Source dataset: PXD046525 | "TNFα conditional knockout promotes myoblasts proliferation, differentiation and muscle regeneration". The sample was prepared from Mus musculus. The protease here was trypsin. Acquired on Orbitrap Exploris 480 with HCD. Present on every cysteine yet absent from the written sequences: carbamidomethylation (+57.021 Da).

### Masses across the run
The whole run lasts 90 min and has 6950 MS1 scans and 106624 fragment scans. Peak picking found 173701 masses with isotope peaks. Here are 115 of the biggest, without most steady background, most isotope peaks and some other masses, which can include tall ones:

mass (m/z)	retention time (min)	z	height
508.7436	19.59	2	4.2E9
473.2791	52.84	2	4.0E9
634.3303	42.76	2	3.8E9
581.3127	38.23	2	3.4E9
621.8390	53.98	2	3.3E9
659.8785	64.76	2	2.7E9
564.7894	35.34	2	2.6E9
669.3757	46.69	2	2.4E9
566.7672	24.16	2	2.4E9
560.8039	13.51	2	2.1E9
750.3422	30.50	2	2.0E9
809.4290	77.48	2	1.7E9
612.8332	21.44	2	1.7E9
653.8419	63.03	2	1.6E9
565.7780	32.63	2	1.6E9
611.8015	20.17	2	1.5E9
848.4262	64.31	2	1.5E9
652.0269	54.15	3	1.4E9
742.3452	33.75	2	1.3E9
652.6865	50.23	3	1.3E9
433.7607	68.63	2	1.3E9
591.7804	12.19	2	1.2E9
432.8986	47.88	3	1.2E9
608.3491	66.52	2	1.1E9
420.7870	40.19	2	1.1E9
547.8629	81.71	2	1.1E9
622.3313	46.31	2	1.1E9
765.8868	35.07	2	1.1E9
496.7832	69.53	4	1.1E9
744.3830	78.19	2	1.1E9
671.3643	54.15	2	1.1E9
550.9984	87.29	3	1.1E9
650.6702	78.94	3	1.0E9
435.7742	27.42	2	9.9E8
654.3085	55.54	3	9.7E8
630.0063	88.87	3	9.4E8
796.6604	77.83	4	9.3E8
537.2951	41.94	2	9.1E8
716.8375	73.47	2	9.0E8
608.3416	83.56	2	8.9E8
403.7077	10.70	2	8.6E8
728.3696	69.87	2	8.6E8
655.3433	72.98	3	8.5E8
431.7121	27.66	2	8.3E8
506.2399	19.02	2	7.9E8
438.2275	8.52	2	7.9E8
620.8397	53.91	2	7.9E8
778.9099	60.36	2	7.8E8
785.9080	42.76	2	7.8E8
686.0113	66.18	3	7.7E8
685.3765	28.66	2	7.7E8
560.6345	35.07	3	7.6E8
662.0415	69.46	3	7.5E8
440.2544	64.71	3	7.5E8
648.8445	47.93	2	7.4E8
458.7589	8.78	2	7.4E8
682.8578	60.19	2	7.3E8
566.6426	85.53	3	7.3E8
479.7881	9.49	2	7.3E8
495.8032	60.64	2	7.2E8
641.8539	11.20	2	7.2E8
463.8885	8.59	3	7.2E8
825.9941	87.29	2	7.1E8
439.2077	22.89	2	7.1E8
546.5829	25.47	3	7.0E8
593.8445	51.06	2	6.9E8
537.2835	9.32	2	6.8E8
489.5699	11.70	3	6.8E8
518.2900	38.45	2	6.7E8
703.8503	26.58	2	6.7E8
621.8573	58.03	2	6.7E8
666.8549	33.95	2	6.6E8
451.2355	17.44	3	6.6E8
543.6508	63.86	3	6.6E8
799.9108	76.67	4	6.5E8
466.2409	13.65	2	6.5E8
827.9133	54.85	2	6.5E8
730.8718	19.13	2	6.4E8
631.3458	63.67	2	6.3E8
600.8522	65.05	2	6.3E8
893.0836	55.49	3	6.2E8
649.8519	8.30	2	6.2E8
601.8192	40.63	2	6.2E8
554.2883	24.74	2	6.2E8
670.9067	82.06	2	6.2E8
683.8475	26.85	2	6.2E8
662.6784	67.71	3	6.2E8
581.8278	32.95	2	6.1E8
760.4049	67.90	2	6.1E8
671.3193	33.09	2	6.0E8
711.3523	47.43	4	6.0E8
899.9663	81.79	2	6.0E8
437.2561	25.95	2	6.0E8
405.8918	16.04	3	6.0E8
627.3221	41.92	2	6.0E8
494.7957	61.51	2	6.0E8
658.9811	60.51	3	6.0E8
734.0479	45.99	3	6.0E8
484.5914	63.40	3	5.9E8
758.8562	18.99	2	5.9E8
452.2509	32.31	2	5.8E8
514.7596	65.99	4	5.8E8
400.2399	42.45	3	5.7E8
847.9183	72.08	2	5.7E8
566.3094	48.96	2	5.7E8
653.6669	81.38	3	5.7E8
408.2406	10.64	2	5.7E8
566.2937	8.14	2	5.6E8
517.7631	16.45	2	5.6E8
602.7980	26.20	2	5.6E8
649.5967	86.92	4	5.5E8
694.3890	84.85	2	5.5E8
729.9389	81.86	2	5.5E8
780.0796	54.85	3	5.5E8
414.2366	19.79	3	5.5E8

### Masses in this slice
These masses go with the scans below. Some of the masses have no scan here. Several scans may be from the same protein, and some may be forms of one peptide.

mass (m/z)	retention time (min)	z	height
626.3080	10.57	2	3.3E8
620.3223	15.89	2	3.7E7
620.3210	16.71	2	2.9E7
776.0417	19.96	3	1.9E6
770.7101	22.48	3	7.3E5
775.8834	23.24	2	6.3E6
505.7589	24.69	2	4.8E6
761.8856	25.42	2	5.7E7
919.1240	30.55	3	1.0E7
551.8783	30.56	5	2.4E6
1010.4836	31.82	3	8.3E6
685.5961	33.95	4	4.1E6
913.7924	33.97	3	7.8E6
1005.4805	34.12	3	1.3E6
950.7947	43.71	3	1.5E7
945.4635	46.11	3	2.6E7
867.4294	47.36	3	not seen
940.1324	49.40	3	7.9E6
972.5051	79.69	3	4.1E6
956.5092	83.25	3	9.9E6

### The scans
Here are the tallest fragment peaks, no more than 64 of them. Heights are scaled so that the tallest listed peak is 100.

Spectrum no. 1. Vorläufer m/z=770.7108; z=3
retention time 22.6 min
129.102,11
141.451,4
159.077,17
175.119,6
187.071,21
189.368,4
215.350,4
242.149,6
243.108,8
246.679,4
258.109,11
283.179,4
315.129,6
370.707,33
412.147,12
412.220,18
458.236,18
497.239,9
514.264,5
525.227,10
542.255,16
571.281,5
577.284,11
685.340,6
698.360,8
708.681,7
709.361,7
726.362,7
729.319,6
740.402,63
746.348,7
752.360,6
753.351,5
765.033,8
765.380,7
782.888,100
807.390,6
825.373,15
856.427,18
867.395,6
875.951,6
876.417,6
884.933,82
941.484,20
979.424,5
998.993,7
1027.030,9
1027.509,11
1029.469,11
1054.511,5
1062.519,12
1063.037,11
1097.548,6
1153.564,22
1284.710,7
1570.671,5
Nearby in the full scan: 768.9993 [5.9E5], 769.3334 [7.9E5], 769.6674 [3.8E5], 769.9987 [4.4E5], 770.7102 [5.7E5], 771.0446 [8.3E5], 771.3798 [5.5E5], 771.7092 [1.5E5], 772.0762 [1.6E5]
ID: GEAGNIGFP[+15.9949]GP[+15.9949]KGPSGDPGKPGER
Confidence: more likely than not
Peak annotations: a2 at 159.077; y1 at 175.119; b2 at 187.071; int(P[+15.9949]K) at 242.149; int(AGN) at 243.108; b3 at 258.109; int(KGP) at 283.179; b4 at 315.129; y7²⁺ at 370.707; b5-NH3 at 412.147; int(P[+15.9949]GP[+15.9949]K) at 412.220; y4 at 458.236; a6 at 514.264; b6-NH3 at 525.227; b6 at 542.255; y12²⁺ at 577.284; y15²⁺ at 726.362; b8-NH3 at 729.319; y7 at 740.402; b8 at 746.348; precursor-NH3³⁺ at 765.033; y16²⁺ at 782.888; b18-H2O²⁺ at 825.373; y17²⁺ at 856.427; y18-NH3²⁺ at 876.417; y18²⁺ at 884.933; y19²⁺ at 941.484; b11 at 1029.469; y22²⁺ at 1062.519; y12 at 1153.564

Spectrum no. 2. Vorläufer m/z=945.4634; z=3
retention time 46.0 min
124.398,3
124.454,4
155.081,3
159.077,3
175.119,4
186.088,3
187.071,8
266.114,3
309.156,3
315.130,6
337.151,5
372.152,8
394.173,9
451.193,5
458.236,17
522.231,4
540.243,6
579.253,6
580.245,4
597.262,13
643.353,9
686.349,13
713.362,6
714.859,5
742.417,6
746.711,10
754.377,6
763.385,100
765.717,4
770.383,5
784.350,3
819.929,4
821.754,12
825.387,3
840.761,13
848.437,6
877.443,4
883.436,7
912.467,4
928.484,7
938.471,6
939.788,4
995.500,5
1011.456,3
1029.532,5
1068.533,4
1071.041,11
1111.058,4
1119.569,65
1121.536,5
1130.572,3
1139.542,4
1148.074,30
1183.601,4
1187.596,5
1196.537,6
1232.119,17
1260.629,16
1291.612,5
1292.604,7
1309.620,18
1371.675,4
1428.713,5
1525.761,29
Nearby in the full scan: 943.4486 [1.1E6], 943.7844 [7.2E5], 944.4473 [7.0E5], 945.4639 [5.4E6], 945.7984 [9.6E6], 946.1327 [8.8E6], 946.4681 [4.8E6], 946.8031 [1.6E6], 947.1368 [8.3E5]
ID: GEQGPAGPP[+15.9949]GFQGLPGPSGTTGEVGKPGER
Confidence: more likely than not
Peak annotations: int(GP) at 155.081; a2 at 159.077; y1 at 175.119; int(QG) at 186.088; b2 at 187.071; b3 at 315.130; b4 at 372.152; b5-H2O at 451.193; y4 at 458.236; b6-H2O at 522.231; b6 at 540.243; b7-H2O at 579.253; b7 at 597.262; y6 at 643.353; y14²⁺ at 686.349; y15²⁺ at 714.859; y7 at 742.417; y16-H2O²⁺ at 754.377; y16²⁺ at 763.385; y17²⁺ at 819.929; y27³⁺ at 840.761; y18²⁺ at 848.437; y28³⁺ at 883.436; y19²⁺ at 912.467; y9 at 928.484; precursor-NH3³⁺ at 939.788; b11 at 1011.456; y10 at 1029.532; y22²⁺ at 1071.041; y23-NH3²⁺ at 1111.058; y23²⁺ at 1119.569; y11 at 1130.572; y24²⁺ at 1148.074; y25²⁺ at 1183.601; y12 at 1187.596; b13 at 1196.537; y26²⁺ at 1232.119; y27²⁺ at 1260.629; b14-H2O at 1291.612; b14-H2O+i at 1292.604; b14 at 1309.620; y15 at 1428.713; y16 at 1525.761

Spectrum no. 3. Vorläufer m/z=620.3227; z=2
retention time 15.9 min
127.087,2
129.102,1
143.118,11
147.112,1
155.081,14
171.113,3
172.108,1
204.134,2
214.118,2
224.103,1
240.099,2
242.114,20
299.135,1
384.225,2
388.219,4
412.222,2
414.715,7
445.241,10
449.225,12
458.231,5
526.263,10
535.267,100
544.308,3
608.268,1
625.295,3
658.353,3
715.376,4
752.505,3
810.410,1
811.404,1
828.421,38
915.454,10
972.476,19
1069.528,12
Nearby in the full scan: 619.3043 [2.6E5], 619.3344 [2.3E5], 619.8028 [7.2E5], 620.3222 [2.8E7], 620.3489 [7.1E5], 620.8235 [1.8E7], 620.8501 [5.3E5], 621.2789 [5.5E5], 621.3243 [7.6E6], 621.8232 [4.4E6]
ID: GLPGSP[+15.9949]GNVGPSGK
Confidence: highly likely
Peak annotations: int(PG-CO) at 127.087; y1-H2O at 129.102; a2 at 143.118; y1 at 147.112; int(PG) at 155.081; b2 at 171.113; y2 at 204.134; int(NV) at 214.118; int(PGS-H2O) at 224.103; int(PGS) at 242.114; int(GPSG) at 299.135; a5 at 384.225; y4 at 388.219; b5 at 412.222; y9²⁺ at 414.715; y5 at 445.241; y10-H2O²⁺ at 449.225; y10²⁺ at 458.231; y12-H2O²⁺ at 526.263; y12²⁺ at 535.267; y6 at 544.308; y7 at 658.353; y8 at 715.376; y9-H2O at 810.410; y9 at 828.421; y10 at 915.454; y11 at 972.476; y12 at 1069.528

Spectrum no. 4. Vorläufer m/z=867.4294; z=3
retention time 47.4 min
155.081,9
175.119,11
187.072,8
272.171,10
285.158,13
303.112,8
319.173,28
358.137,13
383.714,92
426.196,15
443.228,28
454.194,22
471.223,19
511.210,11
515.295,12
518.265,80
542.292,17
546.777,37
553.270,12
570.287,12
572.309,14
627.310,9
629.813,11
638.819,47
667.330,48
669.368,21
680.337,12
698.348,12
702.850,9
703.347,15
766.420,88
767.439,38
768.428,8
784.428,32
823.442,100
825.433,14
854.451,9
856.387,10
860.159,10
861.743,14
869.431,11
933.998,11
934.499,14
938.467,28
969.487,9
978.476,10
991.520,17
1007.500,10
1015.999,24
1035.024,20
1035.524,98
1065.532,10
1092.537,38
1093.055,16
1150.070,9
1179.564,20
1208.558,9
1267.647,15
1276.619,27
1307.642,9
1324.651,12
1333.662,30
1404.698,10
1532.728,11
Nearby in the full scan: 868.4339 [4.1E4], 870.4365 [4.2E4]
ID: GENGIVGPTGSVGAAGPSGPN[+0.9840]GPPGPVGSR
Confidence: almost certain
Peak annotations: int(GP) at 155.081; y1 at 175.119; b2 at 187.072; int(NGI) at 285.158; y3 at 319.173; b4 at 358.137; y8²⁺ at 383.714; a5 at 443.228; b5-NH3 at 454.194; b5 at 471.223; y5 at 515.295; y11²⁺ at 518.265; a6 at 542.292; y12²⁺ at 546.777; b6 at 570.287; y6 at 572.309; b7 at 627.310; y14-H2O²⁺ at 629.813; y14²⁺ at 638.819; y15²⁺ at 667.330; y7 at 669.368; y16²⁺ at 702.850; y8 at 766.420; y9 at 823.442; y10 at 938.467; y23-H2O²⁺ at 978.476; y24²⁺ at 1015.999; y11 at 1035.524; y25²⁺ at 1065.532; y12 at 1092.537; y13 at 1179.564; y14 at 1276.619; b16 at 1324.651; y15 at 1333.662; y16 at 1404.698

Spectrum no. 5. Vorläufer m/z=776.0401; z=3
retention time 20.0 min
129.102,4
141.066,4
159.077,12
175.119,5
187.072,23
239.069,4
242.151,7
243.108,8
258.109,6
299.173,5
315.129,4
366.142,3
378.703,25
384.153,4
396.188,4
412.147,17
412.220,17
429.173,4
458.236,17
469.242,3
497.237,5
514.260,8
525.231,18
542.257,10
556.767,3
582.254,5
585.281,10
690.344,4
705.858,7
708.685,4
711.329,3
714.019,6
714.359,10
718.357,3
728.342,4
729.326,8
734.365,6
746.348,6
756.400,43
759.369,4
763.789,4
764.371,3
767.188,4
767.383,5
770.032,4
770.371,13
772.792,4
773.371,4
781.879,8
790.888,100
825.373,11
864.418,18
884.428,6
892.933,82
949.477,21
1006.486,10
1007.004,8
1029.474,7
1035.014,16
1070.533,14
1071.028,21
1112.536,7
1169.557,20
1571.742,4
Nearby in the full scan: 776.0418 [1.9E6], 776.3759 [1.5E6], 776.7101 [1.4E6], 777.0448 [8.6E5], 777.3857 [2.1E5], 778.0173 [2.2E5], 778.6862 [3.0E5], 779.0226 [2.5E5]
ID: GEAGNIGFP[+15.9949]GP[+15.9949]KGPSGDP[+15.9949]GKPGER
Confidence: more likely than not
Peak annotations: a2 at 159.077; y1 at 175.119; b2 at 187.072; int(P[+15.9949]K) at 242.151; int(AGN) at 243.108; b3 at 258.109; int(GP[+15.9949]K) at 299.173; b4 at 315.129; y7²⁺ at 378.703; b5-NH3 at 412.147; int(P[+15.9949]GP[+15.9949]K) at 412.220; b5 at 429.173; y4 at 458.236; int(P[+15.9949]GP[+15.9949]KG) at 469.242; a6 at 514.260; b6-NH3 at 525.231; b6 at 542.257; y11²⁺ at 556.767; b7-NH3 at 582.254; y12²⁺ at 585.281; y21³⁺ at 690.344; y14²⁺ at 705.858; y22³⁺ at 714.019; y22³⁺+i at 714.359; a8 at 718.357; b16²⁺ at 728.342; b8-NH3 at 729.326; y15²⁺ at 734.365; b8 at 746.348; y7 at 756.400; precursor-H2O³⁺ at 770.032; precursor-NH3³⁺ at 770.371; y16-H2O²⁺ at 781.879; y16²⁺ at 790.888; y17²⁺ at 864.418; y18-NH3²⁺ at 884.428; y18²⁺ at 892.933; y19²⁺ at 949.477; b11 at 1029.474; y21²⁺ at 1035.014; y22²⁺ at 1070.533; y22²⁺+i at 1071.028; y11 at 1112.536; y12 at 1169.557

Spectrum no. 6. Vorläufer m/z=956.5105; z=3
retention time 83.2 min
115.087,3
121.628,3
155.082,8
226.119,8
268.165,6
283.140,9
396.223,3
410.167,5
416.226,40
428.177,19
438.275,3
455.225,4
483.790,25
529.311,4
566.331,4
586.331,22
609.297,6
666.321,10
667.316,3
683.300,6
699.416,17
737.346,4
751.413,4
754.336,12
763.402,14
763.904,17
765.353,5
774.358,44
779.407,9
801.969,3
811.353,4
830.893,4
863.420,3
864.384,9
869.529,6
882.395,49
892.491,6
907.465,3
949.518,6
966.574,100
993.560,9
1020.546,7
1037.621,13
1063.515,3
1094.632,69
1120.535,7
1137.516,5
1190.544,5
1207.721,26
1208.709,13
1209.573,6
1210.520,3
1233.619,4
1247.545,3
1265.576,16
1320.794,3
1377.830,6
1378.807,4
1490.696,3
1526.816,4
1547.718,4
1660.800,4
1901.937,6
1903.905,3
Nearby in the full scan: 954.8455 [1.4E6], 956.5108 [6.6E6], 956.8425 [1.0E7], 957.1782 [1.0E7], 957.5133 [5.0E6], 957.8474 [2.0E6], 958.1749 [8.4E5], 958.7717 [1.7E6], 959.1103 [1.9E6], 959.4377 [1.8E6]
ID: GPSGEPGTAGAPGTAGPQGLLGAPGILGLPGSR
Confidence: almost certain
Peak annotations: b2 at 155.082; int(PQ) at 226.119; int(PGI) at 268.165; int(GPQ) at 283.140; int(PQGL) at 396.223; b5-H2O at 410.167; y4 at 416.226; b5 at 428.177; int(PGILG) at 438.275; int(PGTAGA) at 455.225; y10²⁺ at 483.790; y5 at 529.311; int(PQGLLG) at 566.331; y6 at 586.331; b8 at 683.300; y7 at 699.416; b9 at 754.336; y17²⁺ at 801.969; b10 at 811.353; b11-H2O at 864.384; y9 at 869.529; b11 at 882.395; y10 at 966.574; y22²⁺ at 993.560; y12 at 1094.632; b14 at 1137.516; b15-H2O at 1190.544; y13 at 1207.721; b16 at 1265.576; y14 at 1320.794; y15 at 1377.830; b18 at 1490.696; b19 at 1547.718; b20 at 1660.800; b23 at 1901.937

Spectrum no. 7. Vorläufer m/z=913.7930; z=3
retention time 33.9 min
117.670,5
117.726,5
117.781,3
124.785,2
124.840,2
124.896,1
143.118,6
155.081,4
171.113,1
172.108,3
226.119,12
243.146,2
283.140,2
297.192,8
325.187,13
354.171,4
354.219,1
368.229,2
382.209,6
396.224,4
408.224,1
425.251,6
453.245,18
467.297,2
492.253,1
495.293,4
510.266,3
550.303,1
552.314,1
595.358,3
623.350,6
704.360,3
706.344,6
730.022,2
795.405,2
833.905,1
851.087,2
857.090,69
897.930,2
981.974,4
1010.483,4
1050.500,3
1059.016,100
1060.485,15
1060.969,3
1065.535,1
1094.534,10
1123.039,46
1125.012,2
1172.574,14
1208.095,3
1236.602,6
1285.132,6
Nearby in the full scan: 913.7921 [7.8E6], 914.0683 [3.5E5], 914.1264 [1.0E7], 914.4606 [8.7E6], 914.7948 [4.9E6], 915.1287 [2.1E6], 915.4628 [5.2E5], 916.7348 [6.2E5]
ID: GIPGAVGAPGPAGASGDRGEAGAAGPSGPAGPR
Confidence: highly likely
Peak annotations: a2 at 143.118; int(PG) at 155.081; b2 at 171.113; int(PGA) at 226.119; int(GAPG) at 283.140; a4 at 297.192; b4 at 325.187; a5 at 368.229; int(PGAVG) at 382.209; b5 at 396.224; int(PGAVGA) at 453.245; a6 at 467.297; b6 at 495.293; b7 at 552.314; a8 at 595.358; b8 at 623.350; y16²⁺ at 704.360; y9 at 795.405; y19²⁺ at 833.905; y31³⁺ at 857.090; y21²⁺ at 897.930; y23²⁺ at 981.974; y24²⁺ at 1010.483; y25-NH3²⁺ at 1050.500; y25²⁺ at 1059.016; y13 at 1065.535; y26²⁺ at 1094.534; y27²⁺ at 1123.039; y28²⁺ at 1172.574; y29²⁺ at 1208.095; y30²⁺ at 1236.602; y31²⁺ at 1285.132

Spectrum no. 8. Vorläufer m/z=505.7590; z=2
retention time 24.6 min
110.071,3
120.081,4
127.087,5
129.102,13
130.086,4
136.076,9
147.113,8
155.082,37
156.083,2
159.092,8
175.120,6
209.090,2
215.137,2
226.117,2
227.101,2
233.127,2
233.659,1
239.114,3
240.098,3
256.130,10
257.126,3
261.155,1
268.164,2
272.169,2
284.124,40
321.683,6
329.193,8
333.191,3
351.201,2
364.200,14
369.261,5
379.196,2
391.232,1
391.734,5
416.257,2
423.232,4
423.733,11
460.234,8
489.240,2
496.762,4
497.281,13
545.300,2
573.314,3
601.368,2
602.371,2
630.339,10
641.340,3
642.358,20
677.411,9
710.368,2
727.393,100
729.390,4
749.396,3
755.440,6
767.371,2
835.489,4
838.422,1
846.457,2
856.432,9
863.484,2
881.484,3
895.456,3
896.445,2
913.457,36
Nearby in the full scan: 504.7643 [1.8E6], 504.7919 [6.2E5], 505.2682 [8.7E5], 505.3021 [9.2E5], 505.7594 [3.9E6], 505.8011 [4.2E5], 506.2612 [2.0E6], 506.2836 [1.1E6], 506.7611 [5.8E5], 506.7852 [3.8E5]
ID: PGEPGLMGPR
Confidence: almost certain
Peak annotations: a2 at 127.087; b2 at 155.082; b2+i at 156.083; y1 at 175.120; int(EP-H2O) at 209.090; int(EP) at 227.101; a3 at 256.130; int(PGL) at 268.164; y2 at 272.169; b3 at 284.124; y3 at 329.193; y7²⁺ at 364.200; y4 at 460.234; y5 at 573.314; y6 at 630.339; y7-NH3 at 710.368; y7 at 727.393; y8-H2O at 838.422; y8 at 856.432; y9 at 913.457

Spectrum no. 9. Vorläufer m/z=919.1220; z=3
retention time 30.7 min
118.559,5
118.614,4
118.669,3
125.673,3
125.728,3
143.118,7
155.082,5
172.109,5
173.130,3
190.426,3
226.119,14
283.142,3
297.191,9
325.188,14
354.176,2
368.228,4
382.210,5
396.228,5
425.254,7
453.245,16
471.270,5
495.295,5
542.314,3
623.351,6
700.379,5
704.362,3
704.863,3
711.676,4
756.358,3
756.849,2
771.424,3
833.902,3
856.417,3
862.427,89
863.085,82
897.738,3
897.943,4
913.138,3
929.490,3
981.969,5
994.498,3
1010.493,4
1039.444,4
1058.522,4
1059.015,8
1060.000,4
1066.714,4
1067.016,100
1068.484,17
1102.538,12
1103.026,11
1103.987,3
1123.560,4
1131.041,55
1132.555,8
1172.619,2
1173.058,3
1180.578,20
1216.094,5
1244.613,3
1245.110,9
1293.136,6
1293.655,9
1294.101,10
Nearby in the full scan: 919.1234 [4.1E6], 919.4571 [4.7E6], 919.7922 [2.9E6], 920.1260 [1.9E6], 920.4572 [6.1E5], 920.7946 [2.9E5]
ID: GIPGAVGAP[+15.9949]GPAGASGDRGEAGAAGPSGPAGPR
Confidence: about even
Peak annotations: a2 at 143.118; int(PGA) at 226.119; int(GPAG) at 283.142; a4 at 297.191; b4 at 325.188; int(PGAVG) at 382.210; b5 at 396.228; int(PGAVGA) at 453.245; b6 at 495.295; b8 at 623.351; y16²⁺ at 704.362; y16²⁺+i at 704.863; y19²⁺ at 833.902; y31³⁺ at 862.427; y21²⁺ at 897.943; precursor-H2O³⁺ at 913.138; y23²⁺ at 981.969; y12 at 994.498; y24²⁺ at 1010.493; y25²⁺ at 1067.016; y26²⁺ at 1102.538; y27²⁺ at 1131.041; y28²⁺ at 1180.578; y29²⁺ at 1216.094; y30²⁺ at 1244.613; y31²⁺ at 1293.136

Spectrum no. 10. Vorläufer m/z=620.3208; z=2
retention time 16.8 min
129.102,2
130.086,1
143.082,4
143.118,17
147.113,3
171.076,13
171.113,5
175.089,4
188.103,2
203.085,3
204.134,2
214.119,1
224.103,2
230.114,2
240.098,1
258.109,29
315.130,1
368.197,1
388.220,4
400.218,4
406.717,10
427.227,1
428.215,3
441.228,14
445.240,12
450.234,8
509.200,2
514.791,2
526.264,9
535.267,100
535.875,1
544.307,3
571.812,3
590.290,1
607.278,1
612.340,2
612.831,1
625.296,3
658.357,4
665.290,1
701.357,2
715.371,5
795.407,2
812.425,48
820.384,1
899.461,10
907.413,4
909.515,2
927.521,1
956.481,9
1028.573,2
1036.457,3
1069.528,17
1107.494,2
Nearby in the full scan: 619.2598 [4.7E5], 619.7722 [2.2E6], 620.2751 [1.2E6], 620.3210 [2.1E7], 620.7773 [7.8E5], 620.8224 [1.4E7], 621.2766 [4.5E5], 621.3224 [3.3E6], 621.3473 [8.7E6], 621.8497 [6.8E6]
The same precursor as scan 3. A modification may sit on another residue here, which would move the fragments between the two sites. The peaks in common include scan 3's y2, y4, y5, y6, y7, y8, y12 and y12²⁺.
ID: GLP[+15.9949]GSPGNVGPSGK
Confidence: highly likely
Peak annotations: y1-H2O at 129.102; y1-NH3 at 130.086; int(P[+15.9949]G-CO) at 143.082; a2 at 143.118; y1 at 147.113; int(P[+15.9949]G) at 171.076; b2 at 171.113; y2 at 204.134; int(NV) at 214.119; int(P[+15.9949]GS-H2O) at 240.098; int(P[+15.9949]GS) at 258.109; y4 at 388.220; a5 at 400.218; y9²⁺ at 406.717; y5-H2O at 427.227; b5 at 428.215; y10-H2O²⁺ at 441.228; y5 at 445.240; y10²⁺ at 450.234; y12-H2O²⁺ at 526.264; y12²⁺ at 535.267; y6 at 544.307; y7 at 658.357; y8 at 715.371; b9 at 795.407; y9 at 812.425; y10 at 899.461; y11 at 956.481; y12 at 1069.528

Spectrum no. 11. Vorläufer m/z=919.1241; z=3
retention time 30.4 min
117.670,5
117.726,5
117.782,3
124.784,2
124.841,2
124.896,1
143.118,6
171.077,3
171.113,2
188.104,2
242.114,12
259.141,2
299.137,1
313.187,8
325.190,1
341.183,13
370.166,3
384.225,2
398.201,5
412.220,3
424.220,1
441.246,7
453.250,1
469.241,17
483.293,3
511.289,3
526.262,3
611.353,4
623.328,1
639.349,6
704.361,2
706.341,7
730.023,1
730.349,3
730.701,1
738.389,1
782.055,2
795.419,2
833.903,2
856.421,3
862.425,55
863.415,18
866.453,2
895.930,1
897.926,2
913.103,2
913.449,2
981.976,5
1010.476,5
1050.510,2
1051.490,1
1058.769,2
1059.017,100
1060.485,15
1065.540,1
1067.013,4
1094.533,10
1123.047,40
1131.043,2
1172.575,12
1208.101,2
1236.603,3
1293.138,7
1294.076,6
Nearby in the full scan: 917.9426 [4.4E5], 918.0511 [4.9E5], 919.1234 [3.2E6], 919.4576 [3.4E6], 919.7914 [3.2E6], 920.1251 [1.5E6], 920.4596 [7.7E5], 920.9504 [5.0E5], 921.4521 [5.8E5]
Compared with scan 7, this peptide measures about 15.99 Da heavier. Shared peaks include that scan's y23²⁺, y24²⁺, y25²⁺, y26²⁺, y27²⁺, y28²⁺, y29²⁺ and y30²⁺. Moved by the same mass, divided by the ion's charge: scan 7's b4 to 341.183, b5 to 412.220, b6 to 511.289, b8 to 639.349, y31²⁺ to 1293.138.
ID: GIP[+15.9949]GAVGAPGPAGASGDRGEAGAAGPSGPAGPR
Confidence: highly likely
Peak annotations: a2 at 143.118; int(P[+15.9949]G) at 171.077; b2 at 171.113; int(P[+15.9949]GA) at 242.114; int(GPSG) at 299.137; a4 at 313.187; int(VGAP) at 325.190; b4 at 341.183; a5 at 384.225; b5 at 412.220; y11²⁺ at 469.241; a6 at 483.293; b6 at 511.289; a8 at 611.353; y7-H2O at 623.328; b8 at 639.349; y16²⁺ at 704.361; y8 at 738.389; y9 at 795.419; y19²⁺ at 833.903; y31³⁺ at 862.425; y10 at 866.453; y21²⁺ at 897.926; precursor-NH3³⁺ at 913.449; y23²⁺ at 981.976; y24²⁺ at 1010.476; y25-NH3²⁺ at 1050.510; y25²⁺ at 1059.017; y13 at 1065.540; y26²⁺ at 1094.533; y27²⁺ at 1123.047; y28²⁺ at 1172.575; y29²⁺ at 1208.101; y30²⁺ at 1236.603; y31²⁺ at 1293.138

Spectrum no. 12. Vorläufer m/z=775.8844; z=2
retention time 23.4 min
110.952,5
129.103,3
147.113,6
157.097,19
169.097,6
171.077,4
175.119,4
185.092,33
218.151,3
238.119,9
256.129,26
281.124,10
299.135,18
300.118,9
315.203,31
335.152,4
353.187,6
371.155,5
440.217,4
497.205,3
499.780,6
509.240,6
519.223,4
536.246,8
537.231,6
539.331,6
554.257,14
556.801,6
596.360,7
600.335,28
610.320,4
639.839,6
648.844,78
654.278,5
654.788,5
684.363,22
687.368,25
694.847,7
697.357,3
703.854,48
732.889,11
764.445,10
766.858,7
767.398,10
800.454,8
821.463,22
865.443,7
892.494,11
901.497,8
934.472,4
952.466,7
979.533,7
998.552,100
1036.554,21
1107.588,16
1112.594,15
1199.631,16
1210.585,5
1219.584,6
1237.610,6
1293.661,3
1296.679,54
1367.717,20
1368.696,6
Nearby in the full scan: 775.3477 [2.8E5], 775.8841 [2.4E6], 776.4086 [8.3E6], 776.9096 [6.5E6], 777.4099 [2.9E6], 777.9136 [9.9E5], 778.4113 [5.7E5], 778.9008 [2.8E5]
ID: GSP[+15.9949]GEAGSAGPAGPPGLR
Confidence: about even
Peak annotations: y1 at 175.119; b6-H2O at 497.205; y5 at 539.331; y16-H2O²⁺ at 694.847; y16²⁺ at 703.854; y8 at 764.445; y9 at 821.463; y10 at 892.494; y11 at 979.533; y12 at 1036.554; y13 at 1107.588; y15 at 1293.661

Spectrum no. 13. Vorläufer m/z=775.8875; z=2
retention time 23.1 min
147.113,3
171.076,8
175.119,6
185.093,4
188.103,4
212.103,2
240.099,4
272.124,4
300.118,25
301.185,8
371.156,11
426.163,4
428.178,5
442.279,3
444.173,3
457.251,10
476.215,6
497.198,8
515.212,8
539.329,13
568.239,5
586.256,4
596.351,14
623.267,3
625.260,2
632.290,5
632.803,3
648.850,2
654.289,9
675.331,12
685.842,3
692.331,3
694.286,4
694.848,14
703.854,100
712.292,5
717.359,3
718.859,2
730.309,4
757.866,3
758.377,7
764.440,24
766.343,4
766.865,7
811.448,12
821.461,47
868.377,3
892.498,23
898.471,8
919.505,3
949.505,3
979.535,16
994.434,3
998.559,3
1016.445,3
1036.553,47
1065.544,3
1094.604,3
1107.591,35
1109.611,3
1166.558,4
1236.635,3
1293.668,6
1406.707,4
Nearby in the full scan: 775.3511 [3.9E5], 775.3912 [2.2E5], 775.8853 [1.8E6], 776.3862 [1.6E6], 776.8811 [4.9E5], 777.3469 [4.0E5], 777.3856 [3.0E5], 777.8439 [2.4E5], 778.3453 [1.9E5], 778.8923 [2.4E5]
ID: GSP[+15.9949]GEAGSAGPAGPPGLR
Confidence: highly likely
Peak annotations: int(P[+15.9949]G) at 171.076; y1 at 175.119; b3-H2O at 240.099; int(P[+15.9949]GE) at 300.118; int(P[+15.9949]GEA) at 371.156; b5-H2O at 426.163; int(P[+15.9949]GEAG) at 428.178; y4 at 442.279; b5 at 444.173; b6-H2O at 497.198; b6 at 515.212; y5 at 539.329; y6 at 596.351; y16-H2O²⁺ at 694.848; y16²⁺ at 703.854; b9-H2O at 712.292; b9 at 730.309; y8 at 764.440; precursor-H2O²⁺ at 766.865; y9 at 821.461; y10 at 892.498; y11 at 979.535; b13-H2O at 994.434; y12 at 1036.553; y13 at 1107.591; y14 at 1236.635; y15 at 1293.668; y16 at 1406.707

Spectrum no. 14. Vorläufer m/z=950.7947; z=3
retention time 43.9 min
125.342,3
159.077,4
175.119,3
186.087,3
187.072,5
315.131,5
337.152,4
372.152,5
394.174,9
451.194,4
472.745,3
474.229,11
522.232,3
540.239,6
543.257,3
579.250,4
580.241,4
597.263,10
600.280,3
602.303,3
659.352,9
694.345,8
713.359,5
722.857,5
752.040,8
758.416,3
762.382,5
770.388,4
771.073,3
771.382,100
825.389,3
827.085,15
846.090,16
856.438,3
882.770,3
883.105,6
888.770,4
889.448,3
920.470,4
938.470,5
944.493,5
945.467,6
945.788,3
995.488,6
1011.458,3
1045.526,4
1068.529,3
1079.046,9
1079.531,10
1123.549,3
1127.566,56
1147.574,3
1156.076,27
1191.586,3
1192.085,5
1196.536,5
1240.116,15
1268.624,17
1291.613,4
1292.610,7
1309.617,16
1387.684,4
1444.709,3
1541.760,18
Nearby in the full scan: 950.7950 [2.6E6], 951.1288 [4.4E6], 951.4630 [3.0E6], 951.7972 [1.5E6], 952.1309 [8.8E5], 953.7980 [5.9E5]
ID: GEQGPAGPP[+15.9949]GFQGLPGPSGTTGEVGKP[+15.9949]GER
Confidence: more likely than not
Peak annotations: a2 at 159.077; y1 at 175.119; int(QG) at 186.087; b2 at 187.072; b3 at 315.131; b4 at 372.152; b5-H2O at 451.194; y9²⁺ at 472.745; y4 at 474.229; b6-H2O at 522.232; b6 at 540.239; int(PP[+15.9949]GFQ) at 543.257; b7-H2O at 579.250; b7-NH3 at 580.241; b7 at 597.263; int(PP[+15.9949]GFQG) at 600.280; y12²⁺ at 602.303; y6 at 659.352; y14²⁺ at 694.345; y15²⁺ at 722.857; y7 at 758.416; y16-H2O²⁺ at 762.382; y16²⁺ at 771.382; y27³⁺ at 846.090; y18²⁺ at 856.438; y28³⁺ at 888.770; y19²⁺ at 920.470; y9 at 944.493; b11 at 1011.458; y10 at 1045.526; y22²⁺ at 1079.046; y23²⁺ at 1127.566; y24²⁺ at 1156.076; y25²⁺ at 1191.586; y25²⁺+i at 1192.085; b13 at 1196.536; y26²⁺ at 1240.116; y27²⁺ at 1268.624; b14-H2O at 1291.613; b14-NH3 at 1292.610; b14 at 1309.617; y14 at 1387.684; y15 at 1444.709; y16 at 1541.760

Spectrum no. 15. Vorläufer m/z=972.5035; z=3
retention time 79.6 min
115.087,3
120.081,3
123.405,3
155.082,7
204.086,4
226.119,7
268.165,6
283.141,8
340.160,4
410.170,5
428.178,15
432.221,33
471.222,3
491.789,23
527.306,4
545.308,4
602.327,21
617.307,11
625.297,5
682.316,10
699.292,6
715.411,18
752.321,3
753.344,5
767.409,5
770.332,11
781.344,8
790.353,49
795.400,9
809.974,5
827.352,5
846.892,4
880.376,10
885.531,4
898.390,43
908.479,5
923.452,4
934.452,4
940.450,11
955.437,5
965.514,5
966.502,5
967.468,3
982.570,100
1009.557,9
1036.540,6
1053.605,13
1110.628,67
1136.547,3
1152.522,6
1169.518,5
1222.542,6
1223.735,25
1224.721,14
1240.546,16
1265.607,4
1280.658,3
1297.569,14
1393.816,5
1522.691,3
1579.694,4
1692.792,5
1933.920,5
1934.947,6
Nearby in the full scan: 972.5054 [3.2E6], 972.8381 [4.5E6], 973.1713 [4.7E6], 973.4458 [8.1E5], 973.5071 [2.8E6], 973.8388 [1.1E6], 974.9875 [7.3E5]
ID: GPSGEP[+15.9949]GTAGAP[+15.9949]GTAGPQGLLGAPGILGLP[+15.9949]GSR
Confidence: more likely than not
Peak annotations: b2 at 155.082; int(PQ) at 226.119; int(PGI) at 268.165; int(GPQ) at 283.141; int(GPQG) at 340.160; b5-H2O at 410.170; b5 at 428.178; y4 at 432.221; int(P[+15.9949]GTAGA) at 471.222; y10²⁺ at 491.789; y11²⁺ at 527.306; y5 at 545.308; y6 at 602.327; b8 at 699.292; y7 at 715.411; b9-H2O at 752.321; b9 at 770.332; y17²⁺ at 809.974; b10 at 827.352; b11-H2O at 880.376; b11 at 898.390; precursor-H2O³⁺ at 966.502; y10 at 982.570; y22²⁺ at 1009.557; y11 at 1053.605; y12 at 1110.628; b14 at 1169.518; b15-H2O at 1222.542; b15 at 1240.546; b16 at 1297.569; y15 at 1393.816; b18 at 1522.691; b19 at 1579.694; b20 at 1692.792; b23 at 1933.920

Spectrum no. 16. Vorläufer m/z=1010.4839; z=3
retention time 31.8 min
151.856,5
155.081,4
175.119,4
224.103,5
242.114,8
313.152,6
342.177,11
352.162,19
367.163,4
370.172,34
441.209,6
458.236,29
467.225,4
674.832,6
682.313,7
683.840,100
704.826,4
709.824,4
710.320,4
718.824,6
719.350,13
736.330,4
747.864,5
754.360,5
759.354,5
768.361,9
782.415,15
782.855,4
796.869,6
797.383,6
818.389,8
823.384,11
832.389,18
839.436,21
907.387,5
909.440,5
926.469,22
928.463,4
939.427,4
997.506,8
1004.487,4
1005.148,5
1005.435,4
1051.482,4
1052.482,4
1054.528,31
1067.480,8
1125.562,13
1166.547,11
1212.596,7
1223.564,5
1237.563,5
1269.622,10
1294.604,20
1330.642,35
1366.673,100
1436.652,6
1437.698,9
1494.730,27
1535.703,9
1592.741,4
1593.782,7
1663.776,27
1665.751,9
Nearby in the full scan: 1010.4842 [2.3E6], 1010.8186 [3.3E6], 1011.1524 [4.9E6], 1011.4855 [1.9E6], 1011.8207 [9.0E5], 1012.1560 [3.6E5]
ID: no confident match

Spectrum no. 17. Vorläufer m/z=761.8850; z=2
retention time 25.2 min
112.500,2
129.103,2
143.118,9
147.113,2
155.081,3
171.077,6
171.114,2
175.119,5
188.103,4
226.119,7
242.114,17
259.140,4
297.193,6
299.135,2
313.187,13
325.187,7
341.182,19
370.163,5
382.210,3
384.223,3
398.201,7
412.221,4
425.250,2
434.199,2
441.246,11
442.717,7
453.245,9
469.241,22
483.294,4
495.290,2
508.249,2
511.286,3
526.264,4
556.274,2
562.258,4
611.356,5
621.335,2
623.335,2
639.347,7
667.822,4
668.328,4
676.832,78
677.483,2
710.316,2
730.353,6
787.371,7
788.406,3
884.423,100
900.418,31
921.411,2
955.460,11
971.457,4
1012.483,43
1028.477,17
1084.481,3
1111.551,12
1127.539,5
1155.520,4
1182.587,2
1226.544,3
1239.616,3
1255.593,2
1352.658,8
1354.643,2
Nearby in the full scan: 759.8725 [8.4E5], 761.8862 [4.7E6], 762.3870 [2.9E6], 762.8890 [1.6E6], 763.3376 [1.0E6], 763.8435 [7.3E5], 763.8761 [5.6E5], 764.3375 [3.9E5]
Relative to scan 11, this peptide measures about 1232.60 Da lighter. The peaks in common include that scan's b2, b4, b5, b6 and b8. Shifted by that mass, divided by the ion's charge: scan 11's y25²⁺ to 442.717 (y10²⁺ here), y28²⁺ to 556.274 (y13²⁺ here), y31²⁺ to 676.832 (y16²⁺ here).
ID: GIP[+15.9949]GAVGAPGPAGASGDR
Confidence: more likely than not
Peak annotations: a2 at 143.118; int(PG) at 155.081; int(P[+15.9949]G) at 171.077; b2 at 171.114; y1 at 175.119; int(GAP) at 226.119; int(P[+15.9949]GA) at 242.114; a4 at 313.187; int(VGAP) at 325.187; b4 at 341.182; a5 at 384.223; int(P[+15.9949]GAVG) at 398.201; b5 at 412.221; y4 at 434.199; y10²⁺ at 442.717; int(P[+15.9949]GAVGA) at 469.241; a6 at 483.294; b6 at 511.286; y13²⁺ at 556.274; y6 at 562.258; a8 at 611.356; b8-H2O at 621.335; b8 at 639.347; y16-H2O²⁺ at 667.822; y16-H2O²⁺+i at 668.328; y16²⁺ at 676.832; y8 at 730.353; y9 at 787.371; y10 at 884.423; y11 at 955.460; y12 at 1012.483; y13 at 1111.551; y14 at 1182.587; y15 at 1239.616; y16 at 1352.658

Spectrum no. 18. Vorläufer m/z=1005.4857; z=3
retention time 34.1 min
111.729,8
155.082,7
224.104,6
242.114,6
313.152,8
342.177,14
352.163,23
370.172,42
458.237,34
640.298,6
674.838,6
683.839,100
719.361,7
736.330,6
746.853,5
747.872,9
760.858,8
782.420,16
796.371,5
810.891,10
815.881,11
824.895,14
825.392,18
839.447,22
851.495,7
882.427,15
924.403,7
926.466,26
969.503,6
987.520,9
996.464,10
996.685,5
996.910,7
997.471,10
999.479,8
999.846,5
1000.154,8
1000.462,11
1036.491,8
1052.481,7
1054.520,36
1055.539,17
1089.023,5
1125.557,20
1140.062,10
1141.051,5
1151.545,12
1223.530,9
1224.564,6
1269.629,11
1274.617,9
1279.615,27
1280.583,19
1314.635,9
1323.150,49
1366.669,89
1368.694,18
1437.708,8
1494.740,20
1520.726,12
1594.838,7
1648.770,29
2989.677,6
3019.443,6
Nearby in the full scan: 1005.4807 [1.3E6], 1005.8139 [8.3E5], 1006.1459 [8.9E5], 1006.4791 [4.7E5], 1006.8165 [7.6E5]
ID: GPSGAPGPDGN[+0.9840]KGEAGAVGAPGSAGASGPGGLPGER
Confidence: highly likely
Peak annotations: b2 at 155.082; b3-H2O at 224.104; b3 at 242.114; int(PSGA) at 313.152; a5 at 342.177; b5-H2O at 352.163; b5 at 370.172; y4 at 458.237; y16-H2O²⁺ at 674.838; y16²⁺ at 683.839; y17²⁺ at 719.361; b9 at 736.330; y18²⁺ at 747.872; b18²⁺ at 760.858; y8 at 782.420; b20-H2O²⁺ at 815.881; b20²⁺ at 824.895; b20²⁺+i at 825.392; y9 at 839.447; y10 at 926.466; precursor-H2O³⁺ at 999.479; b25-H2O²⁺ at 1000.462; b12 at 1036.491; y12 at 1054.520; y13 at 1125.557; y27²⁺ at 1140.062; y15 at 1269.629; y30²⁺ at 1274.617; y31-NH3²⁺ at 1314.635; y31²⁺ at 1323.150; y16 at 1366.669; y17 at 1437.708; y18 at 1494.740; b18 at 1520.726; b20 at 1648.770

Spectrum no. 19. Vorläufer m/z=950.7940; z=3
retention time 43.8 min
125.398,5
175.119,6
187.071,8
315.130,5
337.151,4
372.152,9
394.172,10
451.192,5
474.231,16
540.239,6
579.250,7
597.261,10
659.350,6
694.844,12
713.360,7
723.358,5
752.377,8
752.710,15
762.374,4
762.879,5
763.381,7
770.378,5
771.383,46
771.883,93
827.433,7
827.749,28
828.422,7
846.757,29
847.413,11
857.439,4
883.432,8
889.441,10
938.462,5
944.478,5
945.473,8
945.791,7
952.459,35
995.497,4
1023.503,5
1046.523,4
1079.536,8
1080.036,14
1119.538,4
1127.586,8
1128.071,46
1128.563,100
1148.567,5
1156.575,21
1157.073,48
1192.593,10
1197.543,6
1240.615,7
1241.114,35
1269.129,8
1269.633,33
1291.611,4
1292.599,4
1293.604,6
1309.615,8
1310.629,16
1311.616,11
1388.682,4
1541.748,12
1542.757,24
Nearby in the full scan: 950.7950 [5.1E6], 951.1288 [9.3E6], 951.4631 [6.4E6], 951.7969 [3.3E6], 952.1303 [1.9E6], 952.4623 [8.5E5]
ID: GEQGPAGPP[+15.9949]GFQGLPGPSGTTGEVGKP[+15.9949]GER
Confidence: less likely
Peak annotations: y1 at 175.119; b2 at 187.071; b3 at 315.130; b4 at 372.152; b5-H2O at 451.192; y4 at 474.231; b6 at 540.239; b7-H2O at 579.250; b7 at 597.261; y6 at 659.350; y16-H2O²⁺ at 762.374; y16-H2O²⁺+i at 762.879; y16-H2O²⁺+2i at 763.381; y16²⁺ at 771.383; y9 at 944.478; y11-H2O at 1128.563; b14-H2O at 1291.611; b14-NH3 at 1292.599; b14-NH3+i at 1293.604; b14 at 1309.615; y16 at 1541.748

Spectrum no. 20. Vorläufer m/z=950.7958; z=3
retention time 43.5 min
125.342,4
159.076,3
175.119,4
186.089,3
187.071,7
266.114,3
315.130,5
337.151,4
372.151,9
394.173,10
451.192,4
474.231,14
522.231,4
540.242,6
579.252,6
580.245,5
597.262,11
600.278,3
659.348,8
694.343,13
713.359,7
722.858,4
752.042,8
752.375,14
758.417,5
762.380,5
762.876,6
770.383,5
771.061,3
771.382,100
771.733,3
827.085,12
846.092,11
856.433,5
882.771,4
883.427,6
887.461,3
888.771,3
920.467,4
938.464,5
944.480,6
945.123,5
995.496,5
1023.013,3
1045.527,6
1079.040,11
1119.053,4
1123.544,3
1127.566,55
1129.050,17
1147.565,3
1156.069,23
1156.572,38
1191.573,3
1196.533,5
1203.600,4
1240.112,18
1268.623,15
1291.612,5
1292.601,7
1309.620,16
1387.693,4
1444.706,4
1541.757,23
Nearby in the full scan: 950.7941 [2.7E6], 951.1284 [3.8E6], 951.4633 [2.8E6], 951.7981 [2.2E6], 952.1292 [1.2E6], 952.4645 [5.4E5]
ID: GEQGPAGPP[+15.9949]GFQGLPGPSGTTGEVGKP[+15.9949]GER
Confidence: more likely than not
Peak annotations: a2 at 159.076; y1 at 175.119; int(QG) at 186.089; b2 at 187.071; b3 at 315.130; b4 at 372.151; b5-H2O at 451.192; y4 at 474.231; b6-H2O at 522.231; b6 at 540.242; b7-H2O at 579.252; b7 at 597.262; int(PP[+15.9949]GFQG) at 600.278; y6 at 659.348; y14²⁺ at 694.343; y15²⁺ at 722.858; y7 at 758.417; y16-H2O²⁺ at 762.380; y16-NH3²⁺ at 762.876; y16²⁺ at 771.382; y27³⁺ at 846.092; y18²⁺ at 856.433; y8 at 887.461; y28³⁺ at 888.771; y19²⁺ at 920.467; y9 at 944.480; precursor-NH3³⁺ at 945.123; y10 at 1045.527; y22²⁺ at 1079.040; y23-NH3²⁺ at 1119.053; y23²⁺ at 1127.566; y24-NH3²⁺ at 1147.565; y24²⁺ at 1156.069; y24²⁺+i at 1156.572; y25²⁺ at 1191.573; b13 at 1196.533; y12 at 1203.600; y26²⁺ at 1240.112; y27²⁺ at 1268.623; b14-H2O at 1291.612; b14-NH3 at 1292.601; b14 at 1309.620; y14 at 1387.693; y15 at 1444.706; y16 at 1541.757

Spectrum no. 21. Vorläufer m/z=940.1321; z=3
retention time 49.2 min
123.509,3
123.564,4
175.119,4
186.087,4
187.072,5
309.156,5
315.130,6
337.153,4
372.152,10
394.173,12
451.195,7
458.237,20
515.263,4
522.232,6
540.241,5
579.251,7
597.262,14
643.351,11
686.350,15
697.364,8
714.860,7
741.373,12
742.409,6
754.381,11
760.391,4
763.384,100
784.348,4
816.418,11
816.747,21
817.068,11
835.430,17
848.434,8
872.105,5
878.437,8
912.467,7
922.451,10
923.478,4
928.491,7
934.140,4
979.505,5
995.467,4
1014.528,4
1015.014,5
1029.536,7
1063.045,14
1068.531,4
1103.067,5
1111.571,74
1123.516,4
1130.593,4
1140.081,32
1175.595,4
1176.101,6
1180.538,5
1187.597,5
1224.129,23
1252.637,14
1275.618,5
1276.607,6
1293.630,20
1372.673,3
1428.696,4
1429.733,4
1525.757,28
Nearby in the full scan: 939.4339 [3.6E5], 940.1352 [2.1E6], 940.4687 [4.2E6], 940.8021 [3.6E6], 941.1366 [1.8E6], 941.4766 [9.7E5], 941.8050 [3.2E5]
ID: GEQGPAGPPGFQGLPGPSGTTGEVGKPGER
Confidence: almost certain
Peak annotations: y1 at 175.119; int(QG) at 186.087; b2 at 187.072; int(GPPG) at 309.156; b3 at 315.130; b4 at 372.152; b5-H2O at 451.195; y4 at 458.237; y10²⁺ at 515.263; b6-H2O at 522.232; b6 at 540.241; b7-H2O at 579.251; b7 at 597.262; y6 at 643.351; y14²⁺ at 686.350; y15²⁺ at 714.860; y7 at 742.409; y16-H2O²⁺ at 754.381; y16²⁺ at 763.384; y18²⁺ at 848.434; y19²⁺ at 912.467; y9 at 928.491; precursor-H2O³⁺ at 934.140; b11 at 995.467; y21²⁺ at 1014.528; y10 at 1029.536; y22²⁺ at 1063.045; y23-NH3²⁺ at 1103.067; y23²⁺ at 1111.571; b12 at 1123.516; y11 at 1130.593; y24²⁺ at 1140.081; y25²⁺ at 1175.595; y25²⁺+i at 1176.101; b13 at 1180.538; y12 at 1187.597; y26²⁺ at 1224.129; y27²⁺ at 1252.637; b14-H2O at 1275.618; b14-NH3 at 1276.607; b14 at 1293.630; b15-H2O at 1372.673; y15 at 1428.696; y16 at 1525.757

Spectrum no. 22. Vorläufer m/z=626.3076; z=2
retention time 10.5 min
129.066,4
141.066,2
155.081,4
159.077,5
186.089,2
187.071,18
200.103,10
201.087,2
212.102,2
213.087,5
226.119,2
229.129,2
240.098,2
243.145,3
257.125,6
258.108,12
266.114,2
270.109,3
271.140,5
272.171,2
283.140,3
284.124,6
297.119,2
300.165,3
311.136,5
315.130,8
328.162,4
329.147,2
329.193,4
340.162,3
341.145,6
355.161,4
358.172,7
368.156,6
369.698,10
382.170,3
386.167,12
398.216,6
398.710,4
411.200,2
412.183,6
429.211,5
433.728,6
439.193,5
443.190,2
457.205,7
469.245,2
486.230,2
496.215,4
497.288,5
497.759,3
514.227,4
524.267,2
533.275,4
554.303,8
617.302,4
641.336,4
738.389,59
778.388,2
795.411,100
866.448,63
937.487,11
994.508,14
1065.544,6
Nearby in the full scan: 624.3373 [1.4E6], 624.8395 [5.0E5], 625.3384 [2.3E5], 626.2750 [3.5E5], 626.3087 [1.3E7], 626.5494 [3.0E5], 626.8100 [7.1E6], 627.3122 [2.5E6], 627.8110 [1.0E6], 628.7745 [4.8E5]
Compared with scan 11, this peptide measures about 1503.75 Da lighter. Shared peaks include that scan's y8, y9, y10, y11²⁺ and y13.
ID: GEAGAAGPSGPAGPR
Confidence: almost certain
Peak annotations: int(AG) at 129.066; int(GP) at 155.081; a2 at 159.077; b2 at 187.071; int(AGA) at 200.103; int(EA) at 201.087; int(AGP) at 226.119; b3-H2O at 240.098; int(GAAG) at 257.125; b3 at 258.108; int(AGAA) at 271.140; y2 at 272.171; int(GPAG) at 283.140; b4-H2O at 297.119; b4 at 315.130; int(EAGA) at 329.147; y3 at 329.193; a5 at 358.172; b5-H2O at 368.156; y8²⁺ at 369.698; b5 at 386.167; a6 at 429.211; y10²⁺ at 433.728; b6-H2O at 439.193; b6 at 457.205; y11²⁺ at 469.245; a7 at 486.230; b7-H2O at 496.215; y5 at 497.288; y12²⁺ at 497.759; b7 at 514.227; y13-H2O²⁺ at 524.267; y13²⁺ at 533.275; y6 at 554.303; precursor-H2O²⁺ at 617.302; y7 at 641.336; y8 at 738.389; y9-NH3 at 778.388; y9 at 795.411; y10 at 866.448; y11 at 937.487; y12 at 994.508; y13 at 1065.544

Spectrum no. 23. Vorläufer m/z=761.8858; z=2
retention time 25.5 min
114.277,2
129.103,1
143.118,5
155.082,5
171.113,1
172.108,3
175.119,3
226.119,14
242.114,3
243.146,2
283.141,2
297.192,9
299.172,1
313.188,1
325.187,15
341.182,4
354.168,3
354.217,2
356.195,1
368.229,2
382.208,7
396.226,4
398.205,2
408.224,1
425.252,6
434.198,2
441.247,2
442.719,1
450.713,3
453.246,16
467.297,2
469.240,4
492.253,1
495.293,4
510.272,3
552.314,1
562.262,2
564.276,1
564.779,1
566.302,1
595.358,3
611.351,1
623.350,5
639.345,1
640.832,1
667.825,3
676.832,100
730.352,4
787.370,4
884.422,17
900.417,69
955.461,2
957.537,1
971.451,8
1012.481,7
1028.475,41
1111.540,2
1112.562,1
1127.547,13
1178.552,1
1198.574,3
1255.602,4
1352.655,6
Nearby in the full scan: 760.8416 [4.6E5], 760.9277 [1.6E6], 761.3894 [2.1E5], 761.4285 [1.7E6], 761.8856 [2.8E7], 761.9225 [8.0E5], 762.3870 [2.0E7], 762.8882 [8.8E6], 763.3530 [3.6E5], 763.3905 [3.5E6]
Against scan 7, this peptide measures about 1216.60 Da lighter. Shared peaks include scan 7's b2, b4, b5, b6, b7 and b8. Shifted by that mass, divided by the ion's charge: scan 7's y25²⁺ to 450.713 (y10²⁺ here), y28²⁺ to 564.276 (y13²⁺ here), y31²⁺ to 676.832 (y16²⁺ here).
ID: GIPGAVGAP[+15.9949]GPAGASGDR
Confidence: more likely than not
Peak annotations: a2 at 143.118; int(PG) at 155.082; b2 at 171.113; y1 at 175.119; int(PGA) at 226.119; int(GAP[+15.9949]) at 242.114; int(GPAG) at 283.141; a4 at 297.192; int(AVGA) at 299.172; b4 at 325.187; int(VGAP[+15.9949]) at 341.182; a5 at 368.229; int(PGAVG) at 382.208; b5 at 396.226; y4 at 434.198; y10²⁺ at 450.713; int(PGAVGA) at 453.246; a6 at 467.297; b6 at 495.293; b7 at 552.314; y6 at 562.262; y13²⁺ at 564.276; y13²⁺+i at 564.779; a8 at 595.358; b8 at 623.350; y16-H2O²⁺ at 667.825; y16²⁺ at 676.832; y8 at 730.352; y9 at 787.370; y10 at 900.417; y11 at 971.451; y12 at 1028.475; y13 at 1127.547; y14 at 1198.574; y15 at 1255.602; y16 at 1352.655

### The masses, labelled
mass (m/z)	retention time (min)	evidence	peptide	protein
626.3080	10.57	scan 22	GEAGAAGPSGPAGPR	Col1a2
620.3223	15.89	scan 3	GLPGSP[+15.9949]GNVGPSGK	Col1a2
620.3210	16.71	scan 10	GLP[+15.9949]GSPGNVGPSGK	Col1a2
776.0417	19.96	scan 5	GEAGNIGFP[+15.9949]GP[+15.9949]KGPSGDP[+15.9949]GKPGER (uncertain)	Col1a2, if the peptide is right
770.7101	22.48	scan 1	GEAGNIGFP[+15.9949]GP[+15.9949]KGPSGDPGKPGER (uncertain)	Col1a2, if the peptide is right
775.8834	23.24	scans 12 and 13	GSP[+15.9949]GEAGSAGPAGPPGLR	Col1a2
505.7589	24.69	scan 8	PGEPGLMGPR	Col1a2
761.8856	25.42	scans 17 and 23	GIPGAVGAP[+15.9949]GPAGASGDR (uncertain)	Col1a2, if the peptide is right
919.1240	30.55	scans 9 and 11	GIP[+15.9949]GAVGAPGPAGASGDRGEAGAAGPSGPAGPR	Col1a2
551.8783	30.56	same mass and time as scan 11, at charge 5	GIP[+15.9949]GAVGAPGPAGASGDRGEAGAAGPSGPAGPR	Col1a2
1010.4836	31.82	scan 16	unknown	-
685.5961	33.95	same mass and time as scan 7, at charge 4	GIPGAVGAPGPAGASGDRGEAGAAGPSGPAGPR	Col1a2
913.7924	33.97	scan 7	GIPGAVGAPGPAGASGDRGEAGAAGPSGPAGPR	Col1a2
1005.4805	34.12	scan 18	GPSGAPGPDGN[+0.9840]KGEAGAVGAPGSAGASGPGGLPGER	Col1a2
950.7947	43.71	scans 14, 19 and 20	GEQGPAGPP[+15.9949]GFQGLPGPSGTTGEVGKP[+15.9949]GER (uncertain)	Col1a2, if the peptide is right
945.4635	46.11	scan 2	GEQGPAGPP[+15.9949]GFQGLPGPSGTTGEVGKPGER (uncertain)	Col1a2, if the peptide is right
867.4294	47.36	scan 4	GENGIVGPTGSVGAAGPSGPN[+0.9840]GPPGPVGSR	Col1a2
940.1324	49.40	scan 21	GEQGPAGPPGFQGLPGPSGTTGEVGKPGER	Col1a2
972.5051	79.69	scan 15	GPSGEP[+15.9949]GTAGAP[+15.9949]GTAGPQGLLGAPGILGLP[+15.9949]GSR (uncertain)	Col1a2, if the peptide is right
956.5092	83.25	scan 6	GPSGEPGTAGAPGTAGPQGLLGAPGILGLPGSR	Col1a2

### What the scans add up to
- Scans 3, 4, 6, 7, 8, 10, 11, 13, 18, 21 and 22: 9 peptides of Collagen alpha-2(I) chain (Col1a2, Q01149). These scans cover residues 388-405, 447-470, 550-579, 616-651, 682-714, 754-783 and 853-885 of its 1372 residues. Scans 1, 2, 5, 9, 12, 14, 15, 17, 19, 20 and 23 may belong here too.